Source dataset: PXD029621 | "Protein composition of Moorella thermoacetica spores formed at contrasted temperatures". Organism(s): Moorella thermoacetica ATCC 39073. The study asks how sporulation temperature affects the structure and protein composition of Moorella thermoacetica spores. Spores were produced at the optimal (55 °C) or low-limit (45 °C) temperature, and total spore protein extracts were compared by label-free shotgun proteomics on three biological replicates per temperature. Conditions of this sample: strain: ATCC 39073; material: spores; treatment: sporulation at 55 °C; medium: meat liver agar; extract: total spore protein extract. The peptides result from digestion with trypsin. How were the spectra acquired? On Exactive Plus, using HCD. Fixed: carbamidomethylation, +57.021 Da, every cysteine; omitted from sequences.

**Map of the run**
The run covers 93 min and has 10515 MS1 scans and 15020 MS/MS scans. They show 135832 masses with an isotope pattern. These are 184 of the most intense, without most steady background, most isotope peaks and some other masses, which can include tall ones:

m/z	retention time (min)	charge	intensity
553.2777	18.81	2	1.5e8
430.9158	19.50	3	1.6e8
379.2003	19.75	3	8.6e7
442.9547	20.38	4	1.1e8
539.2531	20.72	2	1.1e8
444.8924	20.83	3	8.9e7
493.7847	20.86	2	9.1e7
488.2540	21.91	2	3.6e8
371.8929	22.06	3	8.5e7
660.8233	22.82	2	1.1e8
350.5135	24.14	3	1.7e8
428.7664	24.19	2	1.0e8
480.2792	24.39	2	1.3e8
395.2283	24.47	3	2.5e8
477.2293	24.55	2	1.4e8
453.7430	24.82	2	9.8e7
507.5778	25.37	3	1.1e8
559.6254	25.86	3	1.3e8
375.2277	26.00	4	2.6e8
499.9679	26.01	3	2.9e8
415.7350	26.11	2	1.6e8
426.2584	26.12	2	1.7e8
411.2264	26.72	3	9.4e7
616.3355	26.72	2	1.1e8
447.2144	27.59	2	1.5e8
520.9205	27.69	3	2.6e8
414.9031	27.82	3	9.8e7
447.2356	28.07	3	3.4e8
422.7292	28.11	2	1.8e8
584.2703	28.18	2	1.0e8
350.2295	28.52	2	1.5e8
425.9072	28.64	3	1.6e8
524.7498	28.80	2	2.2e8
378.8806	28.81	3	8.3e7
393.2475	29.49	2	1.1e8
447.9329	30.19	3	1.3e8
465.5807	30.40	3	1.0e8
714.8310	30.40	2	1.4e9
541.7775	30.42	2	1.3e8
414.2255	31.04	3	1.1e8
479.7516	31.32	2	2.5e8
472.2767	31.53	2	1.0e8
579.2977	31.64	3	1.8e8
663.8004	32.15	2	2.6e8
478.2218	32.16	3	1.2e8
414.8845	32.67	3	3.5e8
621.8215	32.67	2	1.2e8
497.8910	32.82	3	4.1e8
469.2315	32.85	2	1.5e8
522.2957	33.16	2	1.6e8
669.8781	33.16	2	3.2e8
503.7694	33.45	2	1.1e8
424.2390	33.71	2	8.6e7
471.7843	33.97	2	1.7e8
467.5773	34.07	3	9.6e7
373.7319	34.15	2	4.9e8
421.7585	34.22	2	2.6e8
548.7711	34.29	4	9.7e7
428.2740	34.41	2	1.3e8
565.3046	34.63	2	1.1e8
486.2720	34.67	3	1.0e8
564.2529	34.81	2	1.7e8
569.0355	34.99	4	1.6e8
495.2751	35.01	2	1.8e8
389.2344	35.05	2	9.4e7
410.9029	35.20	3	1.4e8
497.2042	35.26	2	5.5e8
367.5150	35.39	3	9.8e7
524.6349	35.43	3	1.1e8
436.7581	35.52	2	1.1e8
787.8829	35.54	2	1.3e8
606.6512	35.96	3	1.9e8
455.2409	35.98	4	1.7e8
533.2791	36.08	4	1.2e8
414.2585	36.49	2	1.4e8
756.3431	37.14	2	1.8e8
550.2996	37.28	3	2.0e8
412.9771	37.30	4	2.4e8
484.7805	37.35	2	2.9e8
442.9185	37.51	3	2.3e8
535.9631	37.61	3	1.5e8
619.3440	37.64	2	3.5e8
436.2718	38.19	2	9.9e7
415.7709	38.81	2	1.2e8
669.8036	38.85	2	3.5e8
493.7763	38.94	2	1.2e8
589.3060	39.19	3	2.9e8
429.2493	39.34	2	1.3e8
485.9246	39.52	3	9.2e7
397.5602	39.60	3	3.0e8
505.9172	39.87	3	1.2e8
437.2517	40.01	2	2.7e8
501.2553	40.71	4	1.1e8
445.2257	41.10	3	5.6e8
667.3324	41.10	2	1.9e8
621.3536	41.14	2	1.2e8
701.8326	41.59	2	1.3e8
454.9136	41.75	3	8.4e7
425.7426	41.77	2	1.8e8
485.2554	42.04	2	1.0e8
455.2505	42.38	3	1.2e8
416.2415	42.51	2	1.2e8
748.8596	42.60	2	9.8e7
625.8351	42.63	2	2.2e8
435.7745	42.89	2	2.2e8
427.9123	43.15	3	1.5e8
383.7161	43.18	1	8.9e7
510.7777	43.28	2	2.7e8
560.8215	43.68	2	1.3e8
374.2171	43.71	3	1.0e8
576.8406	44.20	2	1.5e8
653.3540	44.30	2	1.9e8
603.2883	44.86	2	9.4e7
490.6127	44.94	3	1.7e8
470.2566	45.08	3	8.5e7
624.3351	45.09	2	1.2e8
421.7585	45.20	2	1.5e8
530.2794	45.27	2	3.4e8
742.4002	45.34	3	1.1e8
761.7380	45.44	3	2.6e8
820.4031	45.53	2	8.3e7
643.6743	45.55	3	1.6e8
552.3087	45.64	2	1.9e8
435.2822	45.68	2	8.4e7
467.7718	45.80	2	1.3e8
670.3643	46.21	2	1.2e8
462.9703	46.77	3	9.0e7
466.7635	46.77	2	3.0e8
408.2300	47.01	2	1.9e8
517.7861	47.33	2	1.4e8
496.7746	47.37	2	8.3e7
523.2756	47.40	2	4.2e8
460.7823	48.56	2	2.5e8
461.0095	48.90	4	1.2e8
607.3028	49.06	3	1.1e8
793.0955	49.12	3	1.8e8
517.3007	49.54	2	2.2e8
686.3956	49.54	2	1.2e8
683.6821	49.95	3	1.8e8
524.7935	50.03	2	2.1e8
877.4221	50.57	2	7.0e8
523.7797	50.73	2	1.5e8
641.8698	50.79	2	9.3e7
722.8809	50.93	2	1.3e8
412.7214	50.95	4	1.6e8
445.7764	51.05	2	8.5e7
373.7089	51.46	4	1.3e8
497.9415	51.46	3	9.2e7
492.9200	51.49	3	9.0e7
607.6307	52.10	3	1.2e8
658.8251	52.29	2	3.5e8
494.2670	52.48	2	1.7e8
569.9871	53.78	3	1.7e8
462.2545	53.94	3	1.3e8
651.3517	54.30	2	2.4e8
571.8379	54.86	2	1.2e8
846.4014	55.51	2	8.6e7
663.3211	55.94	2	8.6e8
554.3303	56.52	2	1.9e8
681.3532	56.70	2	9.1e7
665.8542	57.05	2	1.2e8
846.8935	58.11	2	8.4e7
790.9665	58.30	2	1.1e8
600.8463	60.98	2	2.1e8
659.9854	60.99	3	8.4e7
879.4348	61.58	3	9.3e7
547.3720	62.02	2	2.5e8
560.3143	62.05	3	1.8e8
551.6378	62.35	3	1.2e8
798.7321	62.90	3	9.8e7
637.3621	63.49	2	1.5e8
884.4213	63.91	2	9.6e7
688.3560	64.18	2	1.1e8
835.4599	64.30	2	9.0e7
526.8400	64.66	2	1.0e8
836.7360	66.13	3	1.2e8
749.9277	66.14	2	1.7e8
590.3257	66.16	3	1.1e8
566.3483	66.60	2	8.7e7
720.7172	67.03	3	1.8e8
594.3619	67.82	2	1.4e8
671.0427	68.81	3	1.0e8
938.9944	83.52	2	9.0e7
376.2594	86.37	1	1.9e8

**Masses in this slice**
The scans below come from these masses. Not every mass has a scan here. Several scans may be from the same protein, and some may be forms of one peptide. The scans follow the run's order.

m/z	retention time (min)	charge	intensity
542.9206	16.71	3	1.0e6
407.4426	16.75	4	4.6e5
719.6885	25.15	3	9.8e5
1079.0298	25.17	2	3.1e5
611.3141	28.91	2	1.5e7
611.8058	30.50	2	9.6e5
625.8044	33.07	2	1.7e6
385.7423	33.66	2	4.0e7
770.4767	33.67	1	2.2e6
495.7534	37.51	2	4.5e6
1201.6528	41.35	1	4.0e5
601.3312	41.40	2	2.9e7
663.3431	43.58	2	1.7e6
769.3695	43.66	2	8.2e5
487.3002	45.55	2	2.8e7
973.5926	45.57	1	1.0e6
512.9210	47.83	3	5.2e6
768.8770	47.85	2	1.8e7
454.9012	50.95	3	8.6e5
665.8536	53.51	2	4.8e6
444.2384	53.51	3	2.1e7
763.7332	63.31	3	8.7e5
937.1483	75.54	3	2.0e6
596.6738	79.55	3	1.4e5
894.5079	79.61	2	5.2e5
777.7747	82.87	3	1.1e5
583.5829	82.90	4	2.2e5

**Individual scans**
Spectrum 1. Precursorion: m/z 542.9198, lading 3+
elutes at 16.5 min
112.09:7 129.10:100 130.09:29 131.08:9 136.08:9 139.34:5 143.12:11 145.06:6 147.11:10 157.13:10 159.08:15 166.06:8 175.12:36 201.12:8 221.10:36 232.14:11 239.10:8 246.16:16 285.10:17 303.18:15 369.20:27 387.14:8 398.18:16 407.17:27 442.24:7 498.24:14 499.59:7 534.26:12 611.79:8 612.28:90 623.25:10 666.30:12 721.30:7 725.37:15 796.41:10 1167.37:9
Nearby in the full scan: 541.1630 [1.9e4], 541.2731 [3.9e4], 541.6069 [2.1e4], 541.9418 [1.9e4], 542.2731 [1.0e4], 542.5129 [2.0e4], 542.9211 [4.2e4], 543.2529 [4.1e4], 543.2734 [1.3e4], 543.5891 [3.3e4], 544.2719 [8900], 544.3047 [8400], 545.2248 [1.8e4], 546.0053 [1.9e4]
Peptide call: M[Oxidation]HLQGTM[Oxidation]AINEHGR
Certainty: firm, 99%
Not ruled out: nothing close
Protein: Diaminopimelate decarboxylase (lysA, A0A1J5NHY2, Neomoorella thermoacetica)
Fragment assignments: 112.09 = imm R-NH3, 131.08 = GT-CO internal, 159.08 = GT internal, 175.12 = y1, 221.10 = b2-CH4SO, 232.14 = y2, 285.10 = b2, 369.20 = y3, 398.18 = b3, 407.17 = b7-H2O 2+, 498.24 = y4, 612.28 = y5, 666.30 = b6-H2O, 725.37 = y6, 796.41 = y7

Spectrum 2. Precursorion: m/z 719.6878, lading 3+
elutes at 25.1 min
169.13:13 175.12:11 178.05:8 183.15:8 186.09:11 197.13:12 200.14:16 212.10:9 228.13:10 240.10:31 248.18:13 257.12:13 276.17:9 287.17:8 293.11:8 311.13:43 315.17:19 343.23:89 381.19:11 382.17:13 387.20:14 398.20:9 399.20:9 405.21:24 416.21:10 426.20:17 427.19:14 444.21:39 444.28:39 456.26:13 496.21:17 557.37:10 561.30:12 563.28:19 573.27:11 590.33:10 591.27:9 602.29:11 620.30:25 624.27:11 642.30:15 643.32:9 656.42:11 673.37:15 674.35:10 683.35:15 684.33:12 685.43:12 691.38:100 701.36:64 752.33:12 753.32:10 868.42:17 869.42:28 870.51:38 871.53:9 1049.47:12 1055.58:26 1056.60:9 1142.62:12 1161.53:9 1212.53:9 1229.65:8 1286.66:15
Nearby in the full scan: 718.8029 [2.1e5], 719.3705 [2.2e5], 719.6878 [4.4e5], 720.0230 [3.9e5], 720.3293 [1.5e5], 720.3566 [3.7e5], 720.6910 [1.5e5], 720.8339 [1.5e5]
Peptide call: QQAADQQTGSSGQGQQLTPVK
Certainty: firm, 99%
Not ruled out: nothing close
Protein: ABC transporter, substrate-binding protein, aliphatic sulfonate (Moth_0465, Q2RL93)
Fragment assignments: 240.10 = b2-NH3, 257.12 = b2, 311.13 = b3-NH3, 343.23 = y3, 381.19 = b4-H2O, 382.17 = b4-NH3, 399.20 = b4, 444.28 = y4, 496.21 = b5-H2O, 557.37 = y5, 624.27 = b6-H2O, 685.43 = y6, 752.33 = b7-H2O, 753.32 = b7-NH3, 870.51 = y8, 1055.58 = y10, 1142.62 = y11, 1229.65 = y12, 1286.66 = y13

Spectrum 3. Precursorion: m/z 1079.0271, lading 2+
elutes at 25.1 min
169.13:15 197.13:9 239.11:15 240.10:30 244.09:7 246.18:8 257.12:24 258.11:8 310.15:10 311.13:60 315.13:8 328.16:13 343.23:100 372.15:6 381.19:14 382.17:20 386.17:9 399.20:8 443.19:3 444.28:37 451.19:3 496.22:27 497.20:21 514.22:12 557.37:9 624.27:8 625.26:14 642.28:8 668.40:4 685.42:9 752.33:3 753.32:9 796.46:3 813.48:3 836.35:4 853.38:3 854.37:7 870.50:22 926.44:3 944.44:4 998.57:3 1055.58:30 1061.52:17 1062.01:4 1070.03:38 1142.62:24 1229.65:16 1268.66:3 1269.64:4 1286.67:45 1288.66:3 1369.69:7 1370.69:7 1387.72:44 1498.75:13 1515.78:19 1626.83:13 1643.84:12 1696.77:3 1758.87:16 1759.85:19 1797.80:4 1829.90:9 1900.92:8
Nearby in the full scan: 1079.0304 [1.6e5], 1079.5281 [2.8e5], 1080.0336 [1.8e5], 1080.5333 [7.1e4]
Same neutral mass as scan 2, at another charge and at about the same time. Shared peaks include that scan's y4, y5, y6, y8, y10, y11, y12 and y13.
Peptide call: QQAADQQTGSSGQGQQLTPVK
Certainty: firm, 99%
Not ruled out: nothing close
Protein: ABC transporter, substrate-binding protein, aliphatic sulfonate (Moth_0465, Q2RL93)
Fragment assignments: 169.13 = PV-CO internal, 197.13 = PV internal, 239.11 = b2-H2O, 240.10 = b2-NH3, 244.09 = DQ internal, 246.18 = y2, 257.12 = b2, 258.11 = AAD internal, 310.15 = b3-H2O, 311.13 = b3-NH3, 315.13 = ADQ internal, 328.16 = b3, 343.23 = y3, 372.15 = DQQ internal, 381.19 = b4-H2O, 382.17 = b4-NH3, 386.17 = QAAD internal, 399.20 = b4, 443.19 = ADQQ internal, 444.28 = y4, 496.22 = b5-H2O, 497.20 = b5-NH3, 514.22 = b5, 557.37 = y5, 624.27 = b6-H2O, 625.26 = b6-NH3, 642.28 = b6, 668.40 = y6-NH3, 685.42 = y6, 752.33 = b7-H2O, 753.32 = b7-NH3, 796.46 = y7-NH3, 813.48 = y7, 853.38 = b8-H2O, 854.37 = b8-NH3, 870.50 = y8, 1055.58 = y10, 1070.03 = p-H2O 2+, 1142.62 = y11, 1229.65 = y12, 1268.66 = y13-H2O, 1269.64 = y13-NH3, 1286.67 = y13, 1370.69 = y14-NH3, 1387.72 = y14, 1498.75 = y15-NH3, 1515.78 = y15, 1643.84 = y16, 1758.87 = y17, 1797.80 = b18-NH3, 1829.90 = y18, 1900.92 = y19

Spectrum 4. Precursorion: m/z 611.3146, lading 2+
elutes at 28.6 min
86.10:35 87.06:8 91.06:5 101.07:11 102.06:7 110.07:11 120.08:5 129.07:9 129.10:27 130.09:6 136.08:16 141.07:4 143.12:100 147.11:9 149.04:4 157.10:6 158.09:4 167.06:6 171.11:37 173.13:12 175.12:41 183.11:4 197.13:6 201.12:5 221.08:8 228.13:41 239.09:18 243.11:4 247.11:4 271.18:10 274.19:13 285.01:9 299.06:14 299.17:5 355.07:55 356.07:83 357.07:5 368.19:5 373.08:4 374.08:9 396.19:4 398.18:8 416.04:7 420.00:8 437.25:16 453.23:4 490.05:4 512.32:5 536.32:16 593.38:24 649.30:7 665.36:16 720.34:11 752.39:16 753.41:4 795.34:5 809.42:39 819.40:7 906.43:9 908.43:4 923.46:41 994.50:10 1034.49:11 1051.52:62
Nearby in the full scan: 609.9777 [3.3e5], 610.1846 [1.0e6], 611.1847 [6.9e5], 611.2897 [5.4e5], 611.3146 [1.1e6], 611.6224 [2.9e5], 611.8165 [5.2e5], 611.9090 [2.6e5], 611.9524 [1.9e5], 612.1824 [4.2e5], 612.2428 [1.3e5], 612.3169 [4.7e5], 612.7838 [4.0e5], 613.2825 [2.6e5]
Peptide call: AVGANGSEVYVR
Certainty: firm, 99%
Not ruled out: nothing close
Protein: Citrate lyase (Moth_0400, Q2RLF5)
Fragment assignments: 87.06 = imm N, 101.07 = GA-CO internal, 102.06 = imm E, 129.07 = GA internal, 129.10 = VG-CO internal, 136.08 = imm Y, 143.12 = a2, 157.10 = VG internal, 158.09 = y1-NH3, 171.11 = b2, 175.12 = y1, 228.13 = b3, 243.11 = GAN internal, 271.18 = a4, 274.19 = y2, 299.17 = b4, 396.19 = b5-NH3, 437.25 = y3, 453.23 = y8-H2O 2+, 536.32 = y4, 665.36 = y5, 752.39 = y6, 809.42 = y7, 906.43 = y8-NH3, 923.46 = y8, 994.50 = y9, 1034.49 = y10-NH3, 1051.52 = y10

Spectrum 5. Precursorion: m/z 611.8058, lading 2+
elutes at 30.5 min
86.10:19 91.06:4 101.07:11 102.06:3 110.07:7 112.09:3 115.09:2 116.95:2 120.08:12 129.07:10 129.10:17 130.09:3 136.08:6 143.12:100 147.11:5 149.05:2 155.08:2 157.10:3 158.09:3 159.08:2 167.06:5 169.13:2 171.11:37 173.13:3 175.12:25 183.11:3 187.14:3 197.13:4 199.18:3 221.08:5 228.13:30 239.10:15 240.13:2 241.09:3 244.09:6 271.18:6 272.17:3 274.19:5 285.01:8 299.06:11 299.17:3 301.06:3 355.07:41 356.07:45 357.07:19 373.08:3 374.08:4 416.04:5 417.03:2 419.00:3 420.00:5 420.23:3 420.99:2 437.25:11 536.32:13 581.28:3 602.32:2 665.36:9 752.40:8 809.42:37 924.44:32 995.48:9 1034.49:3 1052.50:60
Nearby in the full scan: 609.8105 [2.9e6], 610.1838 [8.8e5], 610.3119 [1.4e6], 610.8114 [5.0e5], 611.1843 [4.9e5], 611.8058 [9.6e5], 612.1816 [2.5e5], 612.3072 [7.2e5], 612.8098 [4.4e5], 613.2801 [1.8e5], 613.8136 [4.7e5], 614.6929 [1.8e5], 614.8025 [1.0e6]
Against scan 4, this peptide measures about 0.98 Da heavier. Recurring here: that scan's b4, y1, y2, y3, y4, y5, y6 and y7. Moved by the same mass: that scan's y8 to 924.44, y9 to 995.48, y10 to 1052.50.
Peptide call: AVGAN[Deamidated]GSEVYVR
Certainty: firm, 99%
Not ruled out: nothing close
Protein: Citrate lyase (Moth_0400, Q2RLF5)
Fragment assignments: 101.07 = GA-CO internal, 102.06 = imm E, 112.09 = imm R-NH3, 129.07 = GA internal, 129.10 = VG-CO internal, 136.08 = imm Y, 143.12 = a2, 157.10 = VG internal, 158.09 = y1-NH3, 171.11 = b2, 175.12 = y1, 228.13 = b3, 244.09 = GAN[Deamidated] internal, 271.18 = a4, 274.19 = y2, 299.17 = b4, 420.23 = y3-NH3, 437.25 = y3, 536.32 = y4, 665.36 = y5, 752.40 = y6, 809.42 = y7, 924.44 = y8, 995.48 = y9, 1034.49 = y10-H2O, 1052.50 = y10

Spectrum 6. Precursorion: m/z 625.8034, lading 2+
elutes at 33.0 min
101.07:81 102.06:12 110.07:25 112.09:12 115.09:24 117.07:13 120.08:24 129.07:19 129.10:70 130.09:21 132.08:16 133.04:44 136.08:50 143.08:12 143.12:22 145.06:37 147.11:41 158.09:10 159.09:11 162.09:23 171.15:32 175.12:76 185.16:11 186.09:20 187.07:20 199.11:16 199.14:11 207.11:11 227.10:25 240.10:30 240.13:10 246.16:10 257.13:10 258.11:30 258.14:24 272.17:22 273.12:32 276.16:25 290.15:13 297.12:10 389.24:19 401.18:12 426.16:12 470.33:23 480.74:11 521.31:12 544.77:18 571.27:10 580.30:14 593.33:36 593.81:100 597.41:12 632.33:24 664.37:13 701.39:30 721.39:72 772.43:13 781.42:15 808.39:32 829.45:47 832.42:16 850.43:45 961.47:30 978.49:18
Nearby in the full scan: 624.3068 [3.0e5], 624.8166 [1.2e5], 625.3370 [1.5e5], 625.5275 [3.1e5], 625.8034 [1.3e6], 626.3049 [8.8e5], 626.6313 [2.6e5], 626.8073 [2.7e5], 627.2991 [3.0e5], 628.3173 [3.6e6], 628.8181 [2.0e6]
Peptide call: SGQQEGAGFLEK
Certainty: firm, 99%
Not ruled out: nothing close
Protein: Xanthine/uracil/vitamin C permease (Moth_1232, Q2RJ43)
Fragment assignments: 101.07 = imm Q, 102.06 = imm E, 117.07 = a2, 120.08 = imm F, 129.10 = y1-H2O, 130.09 = y1-NH3, 145.06 = b2, 147.11 = y1, 186.09 = GAG internal, 240.10 = EGA-H2O internal, 258.11 = EGA internal, 258.14 = y2-H2O, 273.12 = b3, 276.16 = y2, 389.24 = y3, 401.18 = b4, 480.74 = y9-H2O 2+, 544.77 = y10-H2O 2+, 593.33 = y5, 664.37 = y6, 721.39 = y7, 832.42 = y8-H2O, 850.43 = y8, 961.47 = y9-NH3, 978.49 = y9

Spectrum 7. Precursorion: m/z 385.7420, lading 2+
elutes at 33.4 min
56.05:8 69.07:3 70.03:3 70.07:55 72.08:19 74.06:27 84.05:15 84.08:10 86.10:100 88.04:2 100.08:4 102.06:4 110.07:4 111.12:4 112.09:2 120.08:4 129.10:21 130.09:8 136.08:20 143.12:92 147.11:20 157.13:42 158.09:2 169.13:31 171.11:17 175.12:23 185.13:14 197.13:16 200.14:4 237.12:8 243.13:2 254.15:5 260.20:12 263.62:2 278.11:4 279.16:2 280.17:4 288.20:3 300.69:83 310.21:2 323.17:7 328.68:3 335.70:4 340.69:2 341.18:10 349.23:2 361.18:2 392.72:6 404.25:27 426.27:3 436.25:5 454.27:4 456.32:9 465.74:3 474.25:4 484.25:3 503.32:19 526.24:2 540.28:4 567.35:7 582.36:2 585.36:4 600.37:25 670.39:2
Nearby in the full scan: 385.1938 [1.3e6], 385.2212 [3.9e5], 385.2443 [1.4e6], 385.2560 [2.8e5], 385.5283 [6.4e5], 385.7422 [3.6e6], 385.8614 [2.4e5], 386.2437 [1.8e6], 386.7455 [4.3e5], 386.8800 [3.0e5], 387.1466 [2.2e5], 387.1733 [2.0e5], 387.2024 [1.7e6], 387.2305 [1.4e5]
Peptide call: GLPVGSIK
Certainty: firm, 98%
Not ruled out: nothing close
Protein: Citrate lyase (Moth_0400, Q2RLF5)
Fragment assignments: 70.07 = imm P, 72.08 = imm V, 84.08 = imm K-NH3, 86.10 = imm L/I, 129.10 = y1-H2O, 130.09 = y1-NH3, 143.12 = a2, 147.11 = y1, 169.13 = PV-CO internal, 171.11 = b2, 197.13 = PV internal, 254.15 = PVG internal, 260.20 = y2, 300.69 = y6 2+, 310.21 = LPV internal, 341.18 = PVGS internal, 404.25 = y4, 454.27 = PVGSI internal, 503.32 = y5, 582.36 = y6-H2O, 600.37 = y6

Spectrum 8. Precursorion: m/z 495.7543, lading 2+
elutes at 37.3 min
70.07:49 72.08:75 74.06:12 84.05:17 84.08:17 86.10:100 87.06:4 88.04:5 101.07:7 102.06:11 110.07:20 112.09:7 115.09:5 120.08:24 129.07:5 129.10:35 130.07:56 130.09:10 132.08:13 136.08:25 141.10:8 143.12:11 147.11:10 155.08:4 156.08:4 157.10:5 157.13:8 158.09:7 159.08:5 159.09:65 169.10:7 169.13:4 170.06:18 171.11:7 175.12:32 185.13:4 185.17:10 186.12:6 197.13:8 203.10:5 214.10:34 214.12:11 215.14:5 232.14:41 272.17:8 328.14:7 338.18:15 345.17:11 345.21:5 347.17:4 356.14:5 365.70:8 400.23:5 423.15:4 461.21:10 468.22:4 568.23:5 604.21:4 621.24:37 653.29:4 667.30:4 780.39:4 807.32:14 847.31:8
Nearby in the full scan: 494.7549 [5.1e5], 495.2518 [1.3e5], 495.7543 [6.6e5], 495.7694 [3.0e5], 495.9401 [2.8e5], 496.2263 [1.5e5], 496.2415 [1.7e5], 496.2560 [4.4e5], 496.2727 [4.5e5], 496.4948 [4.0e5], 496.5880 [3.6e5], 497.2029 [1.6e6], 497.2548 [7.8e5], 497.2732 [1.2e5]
Peptide call: unassigned

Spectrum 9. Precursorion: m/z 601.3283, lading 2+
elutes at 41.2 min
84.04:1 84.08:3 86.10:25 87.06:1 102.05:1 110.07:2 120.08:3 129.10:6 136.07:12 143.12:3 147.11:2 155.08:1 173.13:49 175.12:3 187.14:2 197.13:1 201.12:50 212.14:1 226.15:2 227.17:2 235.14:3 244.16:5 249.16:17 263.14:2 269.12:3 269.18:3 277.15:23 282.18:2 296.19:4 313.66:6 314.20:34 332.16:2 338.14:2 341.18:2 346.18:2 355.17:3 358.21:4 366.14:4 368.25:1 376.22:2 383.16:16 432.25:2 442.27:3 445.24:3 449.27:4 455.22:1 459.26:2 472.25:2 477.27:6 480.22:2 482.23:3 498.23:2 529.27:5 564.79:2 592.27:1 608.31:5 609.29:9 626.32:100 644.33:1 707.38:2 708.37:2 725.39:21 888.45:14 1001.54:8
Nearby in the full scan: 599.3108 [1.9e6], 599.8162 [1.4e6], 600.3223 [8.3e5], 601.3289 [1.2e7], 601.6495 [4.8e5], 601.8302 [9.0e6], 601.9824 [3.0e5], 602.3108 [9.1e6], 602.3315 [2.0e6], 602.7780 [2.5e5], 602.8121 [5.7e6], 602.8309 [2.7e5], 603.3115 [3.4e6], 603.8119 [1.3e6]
Peptide call: SILYVPGNNPK
Certainty: good, 90%
Not ruled out: nothing close
Protein: Citrate lyase (Moth_0400, Q2RLF5)
Fragment assignments: 84.08 = imm K-NH3, 86.10 = imm L/I, 87.06 = imm N, 129.10 = y1-H2O, 136.07 = imm Y, 147.11 = y1, 155.08 = PG internal, 173.13 = a2, 197.13 = VP internal, 201.12 = b2, 226.15 = y2-H2O, 227.17 = IL internal, 235.14 = YV-CO internal, 244.16 = y2, 249.16 = LY-CO internal, 263.14 = YV internal, 269.12 = PGN internal, 277.15 = LY internal, 296.19 = b3-H2O, 313.66 = y6 2+, 314.20 = b3, 341.18 = y3-NH3, 358.21 = y3, 376.22 = LYV internal, 383.16 = PGNN internal, 449.27 = a4, 455.22 = y4-NH3, 459.26 = b4-H2O, 472.25 = y4, 477.27 = b4, 480.22 = PGNNP internal, 529.27 = y5, 609.29 = y6-NH3, 626.32 = y6, 708.37 = y7-NH3, 725.39 = y7, 888.45 = y8, 1001.54 = y9

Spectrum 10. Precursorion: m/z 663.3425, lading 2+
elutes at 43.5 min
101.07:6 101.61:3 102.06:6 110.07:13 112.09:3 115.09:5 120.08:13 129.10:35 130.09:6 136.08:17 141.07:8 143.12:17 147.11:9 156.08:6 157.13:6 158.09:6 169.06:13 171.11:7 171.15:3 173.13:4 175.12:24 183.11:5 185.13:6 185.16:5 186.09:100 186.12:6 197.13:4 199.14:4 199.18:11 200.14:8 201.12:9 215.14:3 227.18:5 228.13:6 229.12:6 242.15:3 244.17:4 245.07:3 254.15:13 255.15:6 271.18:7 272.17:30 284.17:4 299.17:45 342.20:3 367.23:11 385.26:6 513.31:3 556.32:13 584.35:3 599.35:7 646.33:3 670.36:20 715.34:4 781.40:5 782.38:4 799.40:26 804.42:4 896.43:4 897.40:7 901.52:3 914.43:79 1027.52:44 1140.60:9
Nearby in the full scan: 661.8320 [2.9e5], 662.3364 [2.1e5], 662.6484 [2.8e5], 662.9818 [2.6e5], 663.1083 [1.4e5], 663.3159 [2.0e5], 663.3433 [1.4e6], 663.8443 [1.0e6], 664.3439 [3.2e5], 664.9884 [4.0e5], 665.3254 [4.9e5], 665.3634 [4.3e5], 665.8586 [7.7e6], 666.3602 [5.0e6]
Peptide call: ANLLDENGNLPR
Certainty: firm, 99%
Not ruled out: nothing close
Protein: Xanthine/uracil/vitamin C permease (Moth_1232, Q2RJ43)
Fragment assignments: 102.06 = imm E, 112.09 = imm R-NH3, 158.09 = a2, 169.06 = b2-NH3, 175.12 = y1, 186.09 = b2, 199.18 = LL-CO internal, 200.14 = NL-CO internal, 201.12 = LD-CO internal, 227.18 = LL internal, 228.13 = NL internal, 229.12 = LD internal, 245.07 = DE internal, 255.15 = y2-NH3, 271.18 = a3, 272.17 = y2, 299.17 = b3, 342.20 = LLD internal, 385.26 = y3, 556.32 = y5, 670.36 = y6, 781.40 = y7-H2O, 782.38 = y7-NH3, 799.40 = y7, 896.43 = y8-H2O, 897.40 = y8-NH3, 914.43 = y8, 1027.52 = y9, 1140.60 = y10

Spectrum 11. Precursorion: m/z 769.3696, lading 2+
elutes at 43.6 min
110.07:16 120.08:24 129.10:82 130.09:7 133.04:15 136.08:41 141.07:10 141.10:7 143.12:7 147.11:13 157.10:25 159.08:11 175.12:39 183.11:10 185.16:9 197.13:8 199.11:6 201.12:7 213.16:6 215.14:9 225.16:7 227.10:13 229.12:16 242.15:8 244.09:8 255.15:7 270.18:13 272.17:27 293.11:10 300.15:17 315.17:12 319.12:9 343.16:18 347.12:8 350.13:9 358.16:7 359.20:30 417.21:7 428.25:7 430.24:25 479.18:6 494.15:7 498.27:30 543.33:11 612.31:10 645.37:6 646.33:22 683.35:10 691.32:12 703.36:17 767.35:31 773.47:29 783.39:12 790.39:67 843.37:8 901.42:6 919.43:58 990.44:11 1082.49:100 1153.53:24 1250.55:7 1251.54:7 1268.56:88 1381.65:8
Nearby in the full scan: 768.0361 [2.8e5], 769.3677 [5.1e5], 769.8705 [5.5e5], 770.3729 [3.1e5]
Peptide call: GVIN[Deamidated]AYESCIASPR
Certainty: firm, 99%
Not ruled out: nothing close
Protein: Citrate lyase (Moth_0400, Q2RLF5)
Fragment assignments: 129.10 = a2, 133.04 = imm C(cam), 136.08 = imm Y, 141.07 = AS-H2O internal, 157.10 = b2, 159.08 = AS internal, 175.12 = y1, 185.16 = VI-CO internal, 201.12 = IN[Deamidated]-CO internal, 213.16 = VI internal, 229.12 = IN[Deamidated] internal, 255.15 = y2-NH3, 270.18 = b3, 272.17 = y2, 293.11 = YE internal, 300.15 = IN[Deamidated]A internal, 350.13 = N[Deamidated]AY internal, 359.20 = y3, 430.24 = y4, 479.18 = N[Deamidated]AYE internal, 543.33 = y5, 691.32 = y12 2+, 703.36 = y6, 790.39 = y7, 901.42 = y8-H2O, 919.43 = y8, 1082.49 = y9, 1153.53 = y10, 1250.55 = y11-H2O, 1251.54 = y11-NH3, 1268.56 = y11, 1381.65 = y12

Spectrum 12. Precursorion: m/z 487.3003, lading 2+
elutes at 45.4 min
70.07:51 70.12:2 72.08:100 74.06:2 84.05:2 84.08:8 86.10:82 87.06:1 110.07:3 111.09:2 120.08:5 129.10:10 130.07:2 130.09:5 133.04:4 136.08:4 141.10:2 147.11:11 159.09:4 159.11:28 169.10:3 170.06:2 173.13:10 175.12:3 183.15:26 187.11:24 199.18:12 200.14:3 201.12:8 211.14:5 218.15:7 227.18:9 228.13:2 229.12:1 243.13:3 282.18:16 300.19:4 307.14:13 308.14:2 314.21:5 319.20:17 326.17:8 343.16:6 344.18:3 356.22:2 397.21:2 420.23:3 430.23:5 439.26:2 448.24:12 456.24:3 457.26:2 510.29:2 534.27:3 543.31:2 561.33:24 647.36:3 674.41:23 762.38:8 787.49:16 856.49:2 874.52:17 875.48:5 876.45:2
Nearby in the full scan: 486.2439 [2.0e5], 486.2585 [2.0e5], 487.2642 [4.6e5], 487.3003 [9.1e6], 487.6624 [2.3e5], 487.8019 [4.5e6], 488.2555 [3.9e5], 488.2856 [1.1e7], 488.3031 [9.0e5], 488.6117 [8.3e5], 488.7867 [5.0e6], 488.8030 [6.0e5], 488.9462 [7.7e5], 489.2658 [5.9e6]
Peptide call: VSLLIETAK
Certainty: firm, 99%
Not ruled out: nothing close
Protein: Citrate lyase (Moth_0400, Q2RLF5)
Fragment assignments: 72.08 = imm V, 74.06 = imm T, 84.05 = imm E-H2O, 84.08 = imm K-NH3, 86.10 = imm L/I, 129.10 = y1-H2O, 130.09 = y1-NH3, 147.11 = y1, 159.11 = a2, 169.10 = b2-H2O, 187.11 = b2, 199.18 = LL-CO internal, 200.14 = y2-H2O, 201.12 = y2-NH3, 218.15 = y2, 227.18 = LL internal, 243.13 = IE internal, 282.18 = b3-H2O, 300.19 = b3, 314.21 = SLL internal, 319.20 = y3, 326.17 = IET-H2O internal, 344.18 = IET internal, 356.22 = LIE internal, 430.23 = y4-H2O, 448.24 = y4, 561.33 = y5, 674.41 = y6, 787.49 = y7, 874.52 = y8

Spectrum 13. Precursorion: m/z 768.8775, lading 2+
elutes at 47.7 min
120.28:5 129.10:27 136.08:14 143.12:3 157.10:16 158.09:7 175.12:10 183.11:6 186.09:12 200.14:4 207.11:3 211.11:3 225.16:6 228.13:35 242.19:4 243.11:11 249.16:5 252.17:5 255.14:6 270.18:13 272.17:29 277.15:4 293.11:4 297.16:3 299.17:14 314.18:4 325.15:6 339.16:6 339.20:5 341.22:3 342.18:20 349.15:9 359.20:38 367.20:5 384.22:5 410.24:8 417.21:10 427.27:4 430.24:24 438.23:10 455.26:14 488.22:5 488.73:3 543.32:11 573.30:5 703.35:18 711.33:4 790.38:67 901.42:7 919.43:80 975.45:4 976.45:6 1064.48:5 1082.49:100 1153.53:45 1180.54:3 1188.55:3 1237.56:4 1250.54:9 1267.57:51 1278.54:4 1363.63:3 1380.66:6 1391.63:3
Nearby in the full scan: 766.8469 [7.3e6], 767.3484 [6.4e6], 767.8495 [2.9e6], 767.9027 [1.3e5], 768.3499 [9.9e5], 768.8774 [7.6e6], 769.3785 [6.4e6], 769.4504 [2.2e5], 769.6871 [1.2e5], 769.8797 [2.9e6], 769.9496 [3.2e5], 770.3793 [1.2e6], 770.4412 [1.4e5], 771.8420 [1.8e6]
Relative to scan 11, the neutral mass is about 0.98 Da lighter. Shared peaks include scan 11's y3, y4, y5, y6, y7, y8, y9 and y10. Shifted by that mass: that scan's y11 to 1267.57, y12 to 1380.66.
Peptide call: GVINAYESCIASPR
Certainty: firm, 99%
Not ruled out: nothing close
Protein: Citrate lyase (Moth_0400, Q2RLF5)
Fragment assignments: 129.10 = a2, 136.08 = imm Y, 157.10 = b2, 158.09 = y1-NH3, 175.12 = y1, 186.09 = NA internal, 200.14 = IN-CO internal, 228.13 = IN internal, 242.19 = a3, 252.17 = b3-H2O, 255.14 = y2-NH3, 270.18 = b3, 272.17 = y2, 293.11 = YE internal, 299.17 = INA internal, 342.18 = y3-NH3, 349.15 = NAY internal, 359.20 = y3, 367.20 = b4-NH3, 384.22 = b4, 427.27 = a5, 430.24 = y4, 438.23 = b5-NH3, 455.26 = b5, 543.32 = y5, 703.35 = y6, 790.38 = y7, 901.42 = y8-H2O, 919.43 = y8, 1064.48 = y9-H2O, 1082.49 = y9, 1153.53 = y10, 1250.54 = y11-NH3, 1267.57 = y11, 1363.63 = y12-NH3, 1380.66 = y12

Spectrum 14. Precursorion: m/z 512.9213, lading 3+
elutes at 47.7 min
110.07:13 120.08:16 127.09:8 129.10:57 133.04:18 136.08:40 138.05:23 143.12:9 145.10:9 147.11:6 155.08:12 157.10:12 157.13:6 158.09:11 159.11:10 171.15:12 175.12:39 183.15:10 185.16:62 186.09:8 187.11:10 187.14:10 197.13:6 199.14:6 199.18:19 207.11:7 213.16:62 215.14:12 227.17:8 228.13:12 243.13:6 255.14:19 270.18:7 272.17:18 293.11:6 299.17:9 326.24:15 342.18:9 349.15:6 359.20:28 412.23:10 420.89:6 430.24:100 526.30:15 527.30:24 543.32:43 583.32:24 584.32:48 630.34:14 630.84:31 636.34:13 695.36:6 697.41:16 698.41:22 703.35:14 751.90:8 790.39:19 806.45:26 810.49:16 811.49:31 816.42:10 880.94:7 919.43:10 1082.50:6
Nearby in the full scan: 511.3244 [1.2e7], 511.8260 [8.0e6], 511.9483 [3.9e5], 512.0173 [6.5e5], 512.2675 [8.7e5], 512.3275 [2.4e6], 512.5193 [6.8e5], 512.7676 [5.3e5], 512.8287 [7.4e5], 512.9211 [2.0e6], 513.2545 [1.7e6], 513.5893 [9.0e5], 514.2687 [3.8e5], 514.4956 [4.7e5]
The same neutral mass as scan 13, in a different charge state and at about the same time. Shared peaks include that scan's y2, y3, y4, y5, y6, y7, y8 and y9.
Peptide call: GVINAYESCIASPR
Certainty: firm, 99%
Not ruled out: nothing close
Protein: Citrate lyase (Moth_0400, Q2RLF5)
Fragment assignments: 129.10 = a2, 133.04 = imm C(cam), 136.08 = imm Y, 157.10 = b2, 158.09 = y1-NH3, 175.12 = y1, 207.11 = y4-NH3 2+, 255.14 = y2-NH3, 270.18 = b3, 272.17 = y2, 299.17 = INA internal, 342.18 = y3-NH3, 349.15 = NAY internal, 359.20 = y3, 412.23 = y4-H2O, 430.24 = y4, 526.30 = y5-NH3, 543.32 = y5, 703.35 = y6, 790.39 = y7, 919.43 = y8, 1082.50 = y9

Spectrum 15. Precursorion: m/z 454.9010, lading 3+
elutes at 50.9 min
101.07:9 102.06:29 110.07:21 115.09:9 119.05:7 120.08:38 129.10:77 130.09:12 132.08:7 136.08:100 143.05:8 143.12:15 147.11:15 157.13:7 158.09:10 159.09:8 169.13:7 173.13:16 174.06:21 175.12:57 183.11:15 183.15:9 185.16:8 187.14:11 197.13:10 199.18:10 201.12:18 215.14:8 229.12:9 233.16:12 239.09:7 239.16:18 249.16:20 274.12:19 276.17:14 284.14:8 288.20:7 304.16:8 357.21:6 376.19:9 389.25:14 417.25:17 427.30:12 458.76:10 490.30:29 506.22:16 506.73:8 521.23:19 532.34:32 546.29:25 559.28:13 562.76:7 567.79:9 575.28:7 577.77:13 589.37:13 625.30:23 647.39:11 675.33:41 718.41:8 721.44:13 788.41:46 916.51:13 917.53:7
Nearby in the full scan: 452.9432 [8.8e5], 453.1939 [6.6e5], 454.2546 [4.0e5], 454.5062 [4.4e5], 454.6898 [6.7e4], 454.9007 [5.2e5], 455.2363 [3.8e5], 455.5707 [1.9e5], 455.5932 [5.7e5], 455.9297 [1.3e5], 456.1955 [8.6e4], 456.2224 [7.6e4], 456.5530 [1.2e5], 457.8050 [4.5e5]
Peptide call: LDW[Dioxidation]KLEELER
Certainty: good, 90%
Not ruled out: nothing close
Protein: Citrate lyase (Moth_0400, Q2RLF5)
Fragment assignments: 102.06 = imm E, 158.09 = y1-NH3, 159.09 = imm W, 175.12 = y1, 201.12 = a2, 229.12 = b2, 304.16 = y2, 417.25 = y3, 458.76 = y7 2+, 546.29 = y4, 559.28 = y8-NH3 2+, 567.79 = y8 2+, 575.28 = b4, 625.30 = y9 2+, 675.33 = y5, 788.41 = y6, 916.51 = y7

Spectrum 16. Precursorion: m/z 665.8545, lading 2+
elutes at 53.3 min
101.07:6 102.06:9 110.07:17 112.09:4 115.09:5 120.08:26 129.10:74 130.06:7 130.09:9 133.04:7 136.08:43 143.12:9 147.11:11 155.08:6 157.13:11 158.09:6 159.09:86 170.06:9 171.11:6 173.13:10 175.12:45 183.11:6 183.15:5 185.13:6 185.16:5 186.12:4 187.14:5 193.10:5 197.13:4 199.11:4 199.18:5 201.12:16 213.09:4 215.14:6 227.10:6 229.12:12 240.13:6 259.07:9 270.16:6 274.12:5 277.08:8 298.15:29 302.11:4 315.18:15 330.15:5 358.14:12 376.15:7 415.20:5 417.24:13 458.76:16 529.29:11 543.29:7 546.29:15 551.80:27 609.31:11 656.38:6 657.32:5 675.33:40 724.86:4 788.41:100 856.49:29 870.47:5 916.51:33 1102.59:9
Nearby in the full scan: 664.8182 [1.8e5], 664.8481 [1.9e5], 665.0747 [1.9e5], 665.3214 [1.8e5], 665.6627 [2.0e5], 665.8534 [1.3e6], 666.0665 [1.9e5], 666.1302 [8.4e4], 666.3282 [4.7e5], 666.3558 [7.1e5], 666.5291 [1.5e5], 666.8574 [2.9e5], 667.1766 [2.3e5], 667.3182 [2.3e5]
Against scan 15, the neutral mass is about 31.99 Da lighter. Shared peaks include that scan's b2, y1, y3, y4, y5, y6, y7 and y7 2+. Moved by the same mass, divided by the ion's charge: that scan's b4 to 543.29, y8 2+ to 551.80, y9 2+ to 609.31.
Peptide call: LDWKLEELER
Certainty: firm, 99%
Not ruled out: nothing close
Protein: Citrate lyase (Moth_0400, Q2RLF5)
Fragment assignments: 102.06 = imm E, 112.09 = imm R-NH3, 158.09 = y1-NH3, 159.09 = imm W, 175.12 = y1, 201.12 = a2, 229.12 = b2, 274.12 = DW-CO internal, 302.11 = DW internal, 315.18 = WK internal, 415.20 = b3, 417.24 = y3, 458.76 = y7 2+, 543.29 = b4, 546.29 = y4, 551.80 = y8 2+, 609.31 = y9 2+, 657.32 = y5-H2O, 675.33 = y5, 788.41 = y6, 916.51 = y7, 1102.59 = y8

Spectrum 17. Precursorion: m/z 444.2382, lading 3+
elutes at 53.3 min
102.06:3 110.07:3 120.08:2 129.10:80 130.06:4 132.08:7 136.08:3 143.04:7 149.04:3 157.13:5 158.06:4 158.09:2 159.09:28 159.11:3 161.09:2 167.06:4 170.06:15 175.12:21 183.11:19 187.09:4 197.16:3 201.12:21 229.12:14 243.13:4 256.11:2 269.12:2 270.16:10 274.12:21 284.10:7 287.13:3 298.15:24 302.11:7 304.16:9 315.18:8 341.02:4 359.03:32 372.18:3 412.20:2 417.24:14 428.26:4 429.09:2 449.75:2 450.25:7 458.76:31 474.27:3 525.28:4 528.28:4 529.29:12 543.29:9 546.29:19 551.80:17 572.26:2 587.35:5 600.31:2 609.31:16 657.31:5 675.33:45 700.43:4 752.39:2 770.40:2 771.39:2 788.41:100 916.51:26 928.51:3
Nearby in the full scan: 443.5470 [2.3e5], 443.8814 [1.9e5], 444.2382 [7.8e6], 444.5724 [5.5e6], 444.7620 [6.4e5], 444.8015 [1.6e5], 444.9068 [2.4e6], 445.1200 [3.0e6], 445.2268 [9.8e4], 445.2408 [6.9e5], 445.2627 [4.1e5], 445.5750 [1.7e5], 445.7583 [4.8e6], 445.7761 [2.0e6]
The same neutral mass as scan 16, in a different charge state and at about the same time. Recurring here: that scan's y3, y4, y5, y6, y7, y7 2+, y8 2+ and y9 2+.
Peptide call: LDWKLEELER
Certainty: firm, 99%
Not ruled out: nothing close
Protein: Citrate lyase (Moth_0400, Q2RLF5)
Fragment assignments: 102.06 = imm E, 158.09 = y1-NH3, 159.09 = imm W, 175.12 = y1, 201.12 = a2, 229.12 = b2, 243.13 = LE internal, 274.12 = DW-CO internal, 287.13 = y2-NH3, 302.11 = DW internal, 304.16 = y2, 315.18 = WK internal, 372.18 = LEE internal, 417.24 = y3, 428.26 = WKL internal, 449.75 = y7-H2O 2+, 450.25 = y7-NH3 2+, 458.76 = y7 2+, 525.28 = b4-H2O, 528.28 = y4-H2O, 543.29 = b4, 546.29 = y4, 551.80 = y8 2+, 600.31 = y9-H2O 2+, 609.31 = y9 2+, 657.31 = y5-H2O, 675.33 = y5, 770.40 = y6-H2O, 771.39 = y6-NH3, 788.41 = y6, 916.51 = y7

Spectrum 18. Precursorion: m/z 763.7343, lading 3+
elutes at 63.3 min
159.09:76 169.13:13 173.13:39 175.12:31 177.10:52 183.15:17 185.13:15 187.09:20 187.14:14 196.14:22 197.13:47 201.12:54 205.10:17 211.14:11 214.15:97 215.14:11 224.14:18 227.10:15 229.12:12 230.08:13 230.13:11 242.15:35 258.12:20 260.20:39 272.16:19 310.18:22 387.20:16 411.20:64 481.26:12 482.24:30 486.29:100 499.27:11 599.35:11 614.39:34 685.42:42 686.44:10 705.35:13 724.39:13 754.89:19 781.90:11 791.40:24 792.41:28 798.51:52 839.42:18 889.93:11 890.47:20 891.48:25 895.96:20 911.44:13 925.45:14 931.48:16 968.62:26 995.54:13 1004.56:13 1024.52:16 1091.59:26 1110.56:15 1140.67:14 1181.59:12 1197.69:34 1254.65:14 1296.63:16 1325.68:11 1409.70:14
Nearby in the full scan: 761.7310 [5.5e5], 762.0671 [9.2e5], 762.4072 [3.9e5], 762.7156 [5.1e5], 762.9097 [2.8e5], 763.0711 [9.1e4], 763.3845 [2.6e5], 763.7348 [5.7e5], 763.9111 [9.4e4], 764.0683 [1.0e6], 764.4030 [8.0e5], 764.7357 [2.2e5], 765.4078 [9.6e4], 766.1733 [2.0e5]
Peptide call: QIWALDDSYGGDGILAKPEIK
Certainty: good, 90%
Not ruled out: nothing close
Protein: ABC transporter, substrate-binding protein, aliphatic sulfonate (Moth_0465, Q2RL93)
Fragment assignments: 159.09 = imm W, 185.13 = AL internal, 201.12 = LD-CO internal, 214.15 = a2, 224.14 = b2-H2O, 227.10 = PE internal, 229.12 = LD internal, 230.08 = GGD internal, 230.13 = WA-CO internal, 242.15 = b2, 258.12 = WA internal, 260.20 = y2, 411.20 = b3-NH3, 481.26 = b4-H2O, 482.24 = b4-NH3, 486.29 = y4, 499.27 = b4, 599.35 = y12 2+, 614.39 = y5, 685.42 = y6, 724.39 = y14 2+, 781.90 = y15 2+, 798.51 = y7, 839.42 = y16 2+, 895.96 = y17 2+, 931.48 = y18 2+, 968.62 = y9, 1024.52 = y19 2+, 1140.67 = y11, 1197.69 = y12

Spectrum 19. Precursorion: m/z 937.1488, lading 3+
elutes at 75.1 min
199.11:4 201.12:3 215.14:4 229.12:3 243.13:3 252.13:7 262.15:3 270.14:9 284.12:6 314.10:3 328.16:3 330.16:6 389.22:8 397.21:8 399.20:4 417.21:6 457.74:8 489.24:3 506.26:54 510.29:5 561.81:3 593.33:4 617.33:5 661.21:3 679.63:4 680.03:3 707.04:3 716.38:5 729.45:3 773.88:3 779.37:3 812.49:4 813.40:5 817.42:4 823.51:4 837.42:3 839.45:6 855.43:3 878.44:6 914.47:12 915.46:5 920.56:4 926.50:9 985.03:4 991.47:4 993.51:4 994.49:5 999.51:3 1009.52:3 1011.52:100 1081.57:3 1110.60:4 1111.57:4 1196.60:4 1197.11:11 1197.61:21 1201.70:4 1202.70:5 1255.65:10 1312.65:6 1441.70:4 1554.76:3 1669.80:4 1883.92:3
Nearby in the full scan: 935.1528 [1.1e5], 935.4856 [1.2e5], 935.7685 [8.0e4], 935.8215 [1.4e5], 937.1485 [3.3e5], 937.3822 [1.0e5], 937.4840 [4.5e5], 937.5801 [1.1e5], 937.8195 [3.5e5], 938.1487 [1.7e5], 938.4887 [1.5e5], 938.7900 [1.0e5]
Peptide call: APTFPADIITLDLEDSVPPAEKENAR
Certainty: firm, 99%
Not ruled out: nothing close
Protein: Citrate lyase (Moth_0400, Q2RLF5)
Fragment assignments: 199.11 = PT internal, 201.12 = DI-CO internal, 215.14 = IT internal, 229.12 = DI internal, 243.13 = LE internal, 252.13 = b3-H2O, 270.14 = b3, 284.12 = PAD internal, 330.16 = TLD internal, 389.22 = a4, 397.21 = PADI internal, 399.20 = b4-H2O, 417.21 = b4, 457.74 = y8 2+, 489.24 = y4, 506.26 = y9 2+, 510.29 = PADII internal, 617.33 = y5, 817.42 = y7, 914.47 = y8, 926.50 = b9, 993.51 = y9-H2O, 994.49 = y9-NH3, 1009.52 = b10-H2O, 1011.52 = y9, 1110.60 = y10, 1197.11 = y22 2+, 1197.61 = y11, 1255.65 = b12, 1312.65 = y12, 1441.70 = y13, 1554.76 = y14, 1669.80 = y15, 1883.92 = y17

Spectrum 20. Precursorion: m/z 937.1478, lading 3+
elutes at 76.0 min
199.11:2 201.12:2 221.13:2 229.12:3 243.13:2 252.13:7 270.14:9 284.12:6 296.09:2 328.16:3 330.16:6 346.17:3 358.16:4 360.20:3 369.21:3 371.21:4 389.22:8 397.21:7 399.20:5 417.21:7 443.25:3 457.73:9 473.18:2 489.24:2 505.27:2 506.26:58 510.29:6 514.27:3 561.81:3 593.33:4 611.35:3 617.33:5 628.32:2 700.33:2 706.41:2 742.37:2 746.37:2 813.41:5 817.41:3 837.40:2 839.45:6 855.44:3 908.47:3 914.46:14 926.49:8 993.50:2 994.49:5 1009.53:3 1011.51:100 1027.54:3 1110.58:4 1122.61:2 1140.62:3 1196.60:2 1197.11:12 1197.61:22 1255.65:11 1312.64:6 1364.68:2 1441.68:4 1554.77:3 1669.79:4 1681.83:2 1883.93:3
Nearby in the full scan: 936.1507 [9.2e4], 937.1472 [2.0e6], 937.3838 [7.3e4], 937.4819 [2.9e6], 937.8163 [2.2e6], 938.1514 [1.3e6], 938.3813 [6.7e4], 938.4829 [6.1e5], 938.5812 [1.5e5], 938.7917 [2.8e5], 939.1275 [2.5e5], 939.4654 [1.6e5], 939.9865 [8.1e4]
Same precursor as scan 19. Recurring here: scan 19's y10, y11, y12, y13, y14, y15, y17 and y22 2+.
Peptide call: APTFPADIITLDLEDSVPPAEKENAR
Certainty: firm, 98%
Not ruled out: nothing close
Protein: Citrate lyase (Moth_0400, Q2RLF5)
Fragment assignments: 199.11 = PT internal, 201.12 = DI-CO internal, 229.12 = DI internal, 243.13 = LE internal, 252.13 = b3-H2O, 270.14 = b3, 284.12 = PAD internal, 328.16 = PTF-H2O internal, 330.16 = TLD internal, 346.17 = PTF internal, 358.16 = DLE internal, 360.20 = y3, 389.22 = a4, 397.21 = PADI internal, 399.20 = b4-H2O, 417.21 = b4, 443.25 = DIIT internal, 457.73 = y8 2+, 473.18 = DLED internal, 489.24 = y4, 506.26 = y9 2+, 510.29 = PADII internal, 617.33 = y5, 700.33 = b7, 813.41 = b8, 817.41 = y7, 908.47 = b9-H2O, 914.46 = y8, 926.49 = b9, 993.50 = y9-H2O, 994.49 = y9-NH3, 1009.53 = b10-H2O, 1011.51 = y9, 1027.54 = b10, 1110.58 = y10, 1122.61 = b11-H2O, 1140.62 = b11, 1197.11 = y22 2+, 1197.61 = y11, 1255.65 = b12, 1312.64 = y12, 1441.68 = y13, 1554.77 = y14, 1669.79 = y15, 1681.83 = b16-H2O, 1883.93 = y17

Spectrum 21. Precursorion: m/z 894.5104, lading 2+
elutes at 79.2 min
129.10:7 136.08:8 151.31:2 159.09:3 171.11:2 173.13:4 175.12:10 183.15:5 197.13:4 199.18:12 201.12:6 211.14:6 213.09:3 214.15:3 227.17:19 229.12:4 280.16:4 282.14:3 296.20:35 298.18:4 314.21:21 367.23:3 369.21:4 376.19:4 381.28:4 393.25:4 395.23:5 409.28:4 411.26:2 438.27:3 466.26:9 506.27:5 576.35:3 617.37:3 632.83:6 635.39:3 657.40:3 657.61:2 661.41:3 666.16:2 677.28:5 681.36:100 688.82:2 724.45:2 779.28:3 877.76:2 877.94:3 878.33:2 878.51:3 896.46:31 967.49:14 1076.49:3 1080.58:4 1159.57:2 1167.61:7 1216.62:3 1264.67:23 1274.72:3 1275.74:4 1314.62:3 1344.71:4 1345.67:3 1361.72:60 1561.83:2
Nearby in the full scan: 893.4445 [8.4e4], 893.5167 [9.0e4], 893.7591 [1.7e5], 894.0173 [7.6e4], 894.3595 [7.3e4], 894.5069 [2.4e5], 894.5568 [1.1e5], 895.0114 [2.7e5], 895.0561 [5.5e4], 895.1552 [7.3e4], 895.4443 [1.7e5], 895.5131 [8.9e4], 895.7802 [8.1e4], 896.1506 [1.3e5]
Peptide call: LLSLPPSLAPTFGAFTR
Certainty: firm, 99%
Not ruled out: nothing close
Protein: Xanthine/uracil/vitamin C permease (Moth_1232, Q2RJ43)
Fragment assignments: 173.13 = LS-CO internal, 175.12 = y1, 183.15 = LP-CO internal, 199.18 = a2, 201.12 = LS internal, 211.14 = LP internal, 227.17 = b2, 280.16 = SLP-H2O internal, 282.14 = PPS internal, 296.20 = b3-H2O, 298.18 = SLP internal, 314.21 = b3, 369.21 = PSLA internal, 395.23 = SLPP internal, 409.28 = b4-H2O, 411.26 = LSLP internal, 466.26 = PPSLA internal, 632.83 = y12 2+, 681.36 = y13 2+, 896.46 = y8, 967.49 = y9, 1080.58 = y10, 1167.61 = y11, 1264.67 = y12, 1361.72 = y13, 1561.83 = y15

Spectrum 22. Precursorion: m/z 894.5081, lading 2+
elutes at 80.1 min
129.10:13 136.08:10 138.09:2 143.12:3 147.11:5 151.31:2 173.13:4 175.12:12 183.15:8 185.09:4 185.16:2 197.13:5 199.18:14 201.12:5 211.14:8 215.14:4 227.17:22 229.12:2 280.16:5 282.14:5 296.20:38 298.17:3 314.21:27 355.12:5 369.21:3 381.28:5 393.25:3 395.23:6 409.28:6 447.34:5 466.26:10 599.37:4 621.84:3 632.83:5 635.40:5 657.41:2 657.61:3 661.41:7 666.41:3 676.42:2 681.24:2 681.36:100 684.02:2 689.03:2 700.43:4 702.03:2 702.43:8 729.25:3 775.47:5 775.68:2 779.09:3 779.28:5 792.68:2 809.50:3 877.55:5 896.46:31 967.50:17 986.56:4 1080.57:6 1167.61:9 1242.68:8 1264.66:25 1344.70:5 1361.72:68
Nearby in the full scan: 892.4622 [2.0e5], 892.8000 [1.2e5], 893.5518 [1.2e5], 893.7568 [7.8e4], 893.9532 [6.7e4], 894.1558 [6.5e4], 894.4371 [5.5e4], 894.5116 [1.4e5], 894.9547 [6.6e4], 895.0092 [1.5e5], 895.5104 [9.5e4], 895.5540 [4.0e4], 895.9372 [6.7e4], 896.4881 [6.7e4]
Same precursor as scan 21. The peaks in common include scan 21's y8, y9, y10, y11, y12, y12 2+, y13 and y13 2+.
Peptide call: LLSLPPSLAPTFGAFTR
Certainty: firm, 99%
Not ruled out: nothing close
Protein: Xanthine/uracil/vitamin C permease (Moth_1232, Q2RJ43)
Fragment assignments: 173.13 = LS-CO internal, 175.12 = y1, 183.15 = LP-CO internal, 185.09 = PS internal, 199.18 = a2, 201.12 = LS internal, 211.14 = LP internal, 227.17 = b2, 280.16 = SLP-H2O internal, 282.14 = PPS internal, 296.20 = b3-H2O, 298.17 = SLP internal, 314.21 = b3, 369.21 = PSLA internal, 395.23 = SLPP internal, 409.28 = b4-H2O, 466.26 = PPSLA internal, 632.83 = y12 2+, 681.36 = y13 2+, 896.46 = y8, 967.50 = y9, 1080.57 = y10, 1167.61 = y11, 1264.66 = y12, 1344.70 = y13-NH3, 1361.72 = y13

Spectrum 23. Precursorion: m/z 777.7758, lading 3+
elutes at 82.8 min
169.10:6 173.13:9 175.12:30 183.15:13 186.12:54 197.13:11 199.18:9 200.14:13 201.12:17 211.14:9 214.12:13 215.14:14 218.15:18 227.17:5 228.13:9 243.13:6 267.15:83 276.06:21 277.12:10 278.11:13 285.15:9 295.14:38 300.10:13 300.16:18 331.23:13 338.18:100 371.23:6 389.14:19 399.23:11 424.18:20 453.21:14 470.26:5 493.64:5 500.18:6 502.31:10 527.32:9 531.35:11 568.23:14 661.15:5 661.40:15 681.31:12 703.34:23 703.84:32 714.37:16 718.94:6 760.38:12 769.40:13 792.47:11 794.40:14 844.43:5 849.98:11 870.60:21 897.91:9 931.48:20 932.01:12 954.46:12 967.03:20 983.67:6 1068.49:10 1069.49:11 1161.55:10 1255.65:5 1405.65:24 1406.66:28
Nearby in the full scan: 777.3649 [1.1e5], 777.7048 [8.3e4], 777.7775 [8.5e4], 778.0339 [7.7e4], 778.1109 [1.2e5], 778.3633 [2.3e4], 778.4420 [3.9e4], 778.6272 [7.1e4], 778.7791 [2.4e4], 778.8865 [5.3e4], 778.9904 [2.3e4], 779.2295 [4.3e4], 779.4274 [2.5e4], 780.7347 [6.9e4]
Peptide call: GKNVAYDFGTASHILLLSILAK
Certainty: firm, 99%
Not ruled out: nothing close
Protein: ABC transporter, substrate-binding protein, aliphatic sulfonate (Moth_0465, Q2RL93)
Fragment assignments: 169.10 = b2-NH3, 186.12 = b2, 200.14 = y2-H2O, 201.12 = y2-NH3, 218.15 = y2, 285.15 = NVA internal, 300.16 = b3, 331.23 = y3, 399.23 = b4, 470.26 = b5, 531.35 = y5, 718.94 = y14 2+, 792.47 = y15 2+, 844.43 = b16 2+, 849.98 = y16 2+, 870.60 = y8, 967.03 = y18 2+, 983.67 = y9
Apparently also in the isolation window: FFELCDLPFTEHLIDDYR (3+), giving 175.12 = y1, 295.14 = b2, 338.18 = y2, 424.18 = b3, 453.21 = y3, 568.23 = y4, 681.31 = y5, 1405.65 = y11

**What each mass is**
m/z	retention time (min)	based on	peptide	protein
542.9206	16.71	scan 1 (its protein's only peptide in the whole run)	M[Oxidation]HLQGTM[Oxidation]AINEHGR	lysA (rests on one peptide)
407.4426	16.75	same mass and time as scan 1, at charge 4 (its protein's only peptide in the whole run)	M[Oxidation]HLQGTM[Oxidation]AINEHGR	lysA (rests on one peptide)
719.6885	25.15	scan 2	QQAADQQTGSSGQGQQLTPVK	ABC transporter, substrate-binding protein, aliphatic sulfonate (Q2RL93)
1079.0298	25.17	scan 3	QQAADQQTGSSGQGQQLTPVK	ABC transporter, substrate-binding protein, aliphatic sulfonate (Q2RL93)
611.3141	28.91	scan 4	AVGANGSEVYVR	Citrate lyase (Q2RLF5)
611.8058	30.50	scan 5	AVGAN[Deamidated]GSEVYVR	Citrate lyase (Q2RLF5)
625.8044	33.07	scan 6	SGQQEGAGFLEK	Xanthine/uracil/vitamin C permease (Q2RJ43)
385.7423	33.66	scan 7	GLPVGSIK	Citrate lyase (Q2RLF5)
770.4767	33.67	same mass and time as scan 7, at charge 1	GLPVGSIK	Citrate lyase (Q2RLF5)
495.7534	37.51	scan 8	no label	-
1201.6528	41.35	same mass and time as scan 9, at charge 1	SILYVPGNNPK	Citrate lyase (Q2RLF5)
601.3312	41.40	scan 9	SILYVPGNNPK	Citrate lyase (Q2RLF5)
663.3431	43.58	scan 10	ANLLDENGNLPR	Xanthine/uracil/vitamin C permease (Q2RJ43)
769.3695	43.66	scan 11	GVIN[Deamidated]AYESCIASPR	Citrate lyase (Q2RLF5)
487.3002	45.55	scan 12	VSLLIETAK	Citrate lyase (Q2RLF5)
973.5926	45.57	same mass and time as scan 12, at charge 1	VSLLIETAK	Citrate lyase (Q2RLF5)
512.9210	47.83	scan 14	GVINAYESCIASPR	Citrate lyase (Q2RLF5)
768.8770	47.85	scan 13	GVINAYESCIASPR	Citrate lyase (Q2RLF5)
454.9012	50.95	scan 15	LDW[Dioxidation]KLEELER	Citrate lyase (Q2RLF5)
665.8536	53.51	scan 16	LDWKLEELER	Citrate lyase (Q2RLF5)
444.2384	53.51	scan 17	LDWKLEELER	Citrate lyase (Q2RLF5)
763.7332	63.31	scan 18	QIWALDDSYGGDGILAKPEIK	ABC transporter, substrate-binding protein, aliphatic sulfonate (Q2RL93)
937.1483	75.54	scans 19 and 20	APTFPADIITLDLEDSVPPAEKENAR	Citrate lyase (Q2RLF5)
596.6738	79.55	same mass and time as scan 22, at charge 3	LLSLPPSLAPTFGAFTR	Xanthine/uracil/vitamin C permease (Q2RJ43)
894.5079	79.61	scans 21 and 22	LLSLPPSLAPTFGAFTR	Xanthine/uracil/vitamin C permease (Q2RJ43)
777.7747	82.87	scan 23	GKNVAYDFGTASHILLLSILAK	ABC transporter, substrate-binding protein, aliphatic sulfonate (Q2RL93)
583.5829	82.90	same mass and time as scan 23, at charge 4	GKNVAYDFGTASHILLLSILAK	ABC transporter, substrate-binding protein, aliphatic sulfonate (Q2RL93)

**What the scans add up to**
- Scans 2, 3, 18 and 23: 3 peptides of ABC transporter, substrate-binding protein, aliphatic sulfonate (Moth_0465, Q2RL93). These scans cover residues 31-51, 121-141 and 148-169 of its 347 residues.
- Scans 4, 5, 7, 9, 11, 12, 13, 14, 15, 16, 17, 19 and 20: 7 peptides of Citrate lyase (Moth_0400, Q2RLF5). These scans cover residues 6-16, 21-46, 55-66, 104-113 and 116-146 of its 298 residues.
- Scans 6, 10, 21 and 22: 3 peptides of Xanthine/uracil/vitamin C permease (Moth_1232, Q2RJ43). These scans cover residues 2-13, 227-243 and 279-290 of its 441 residues.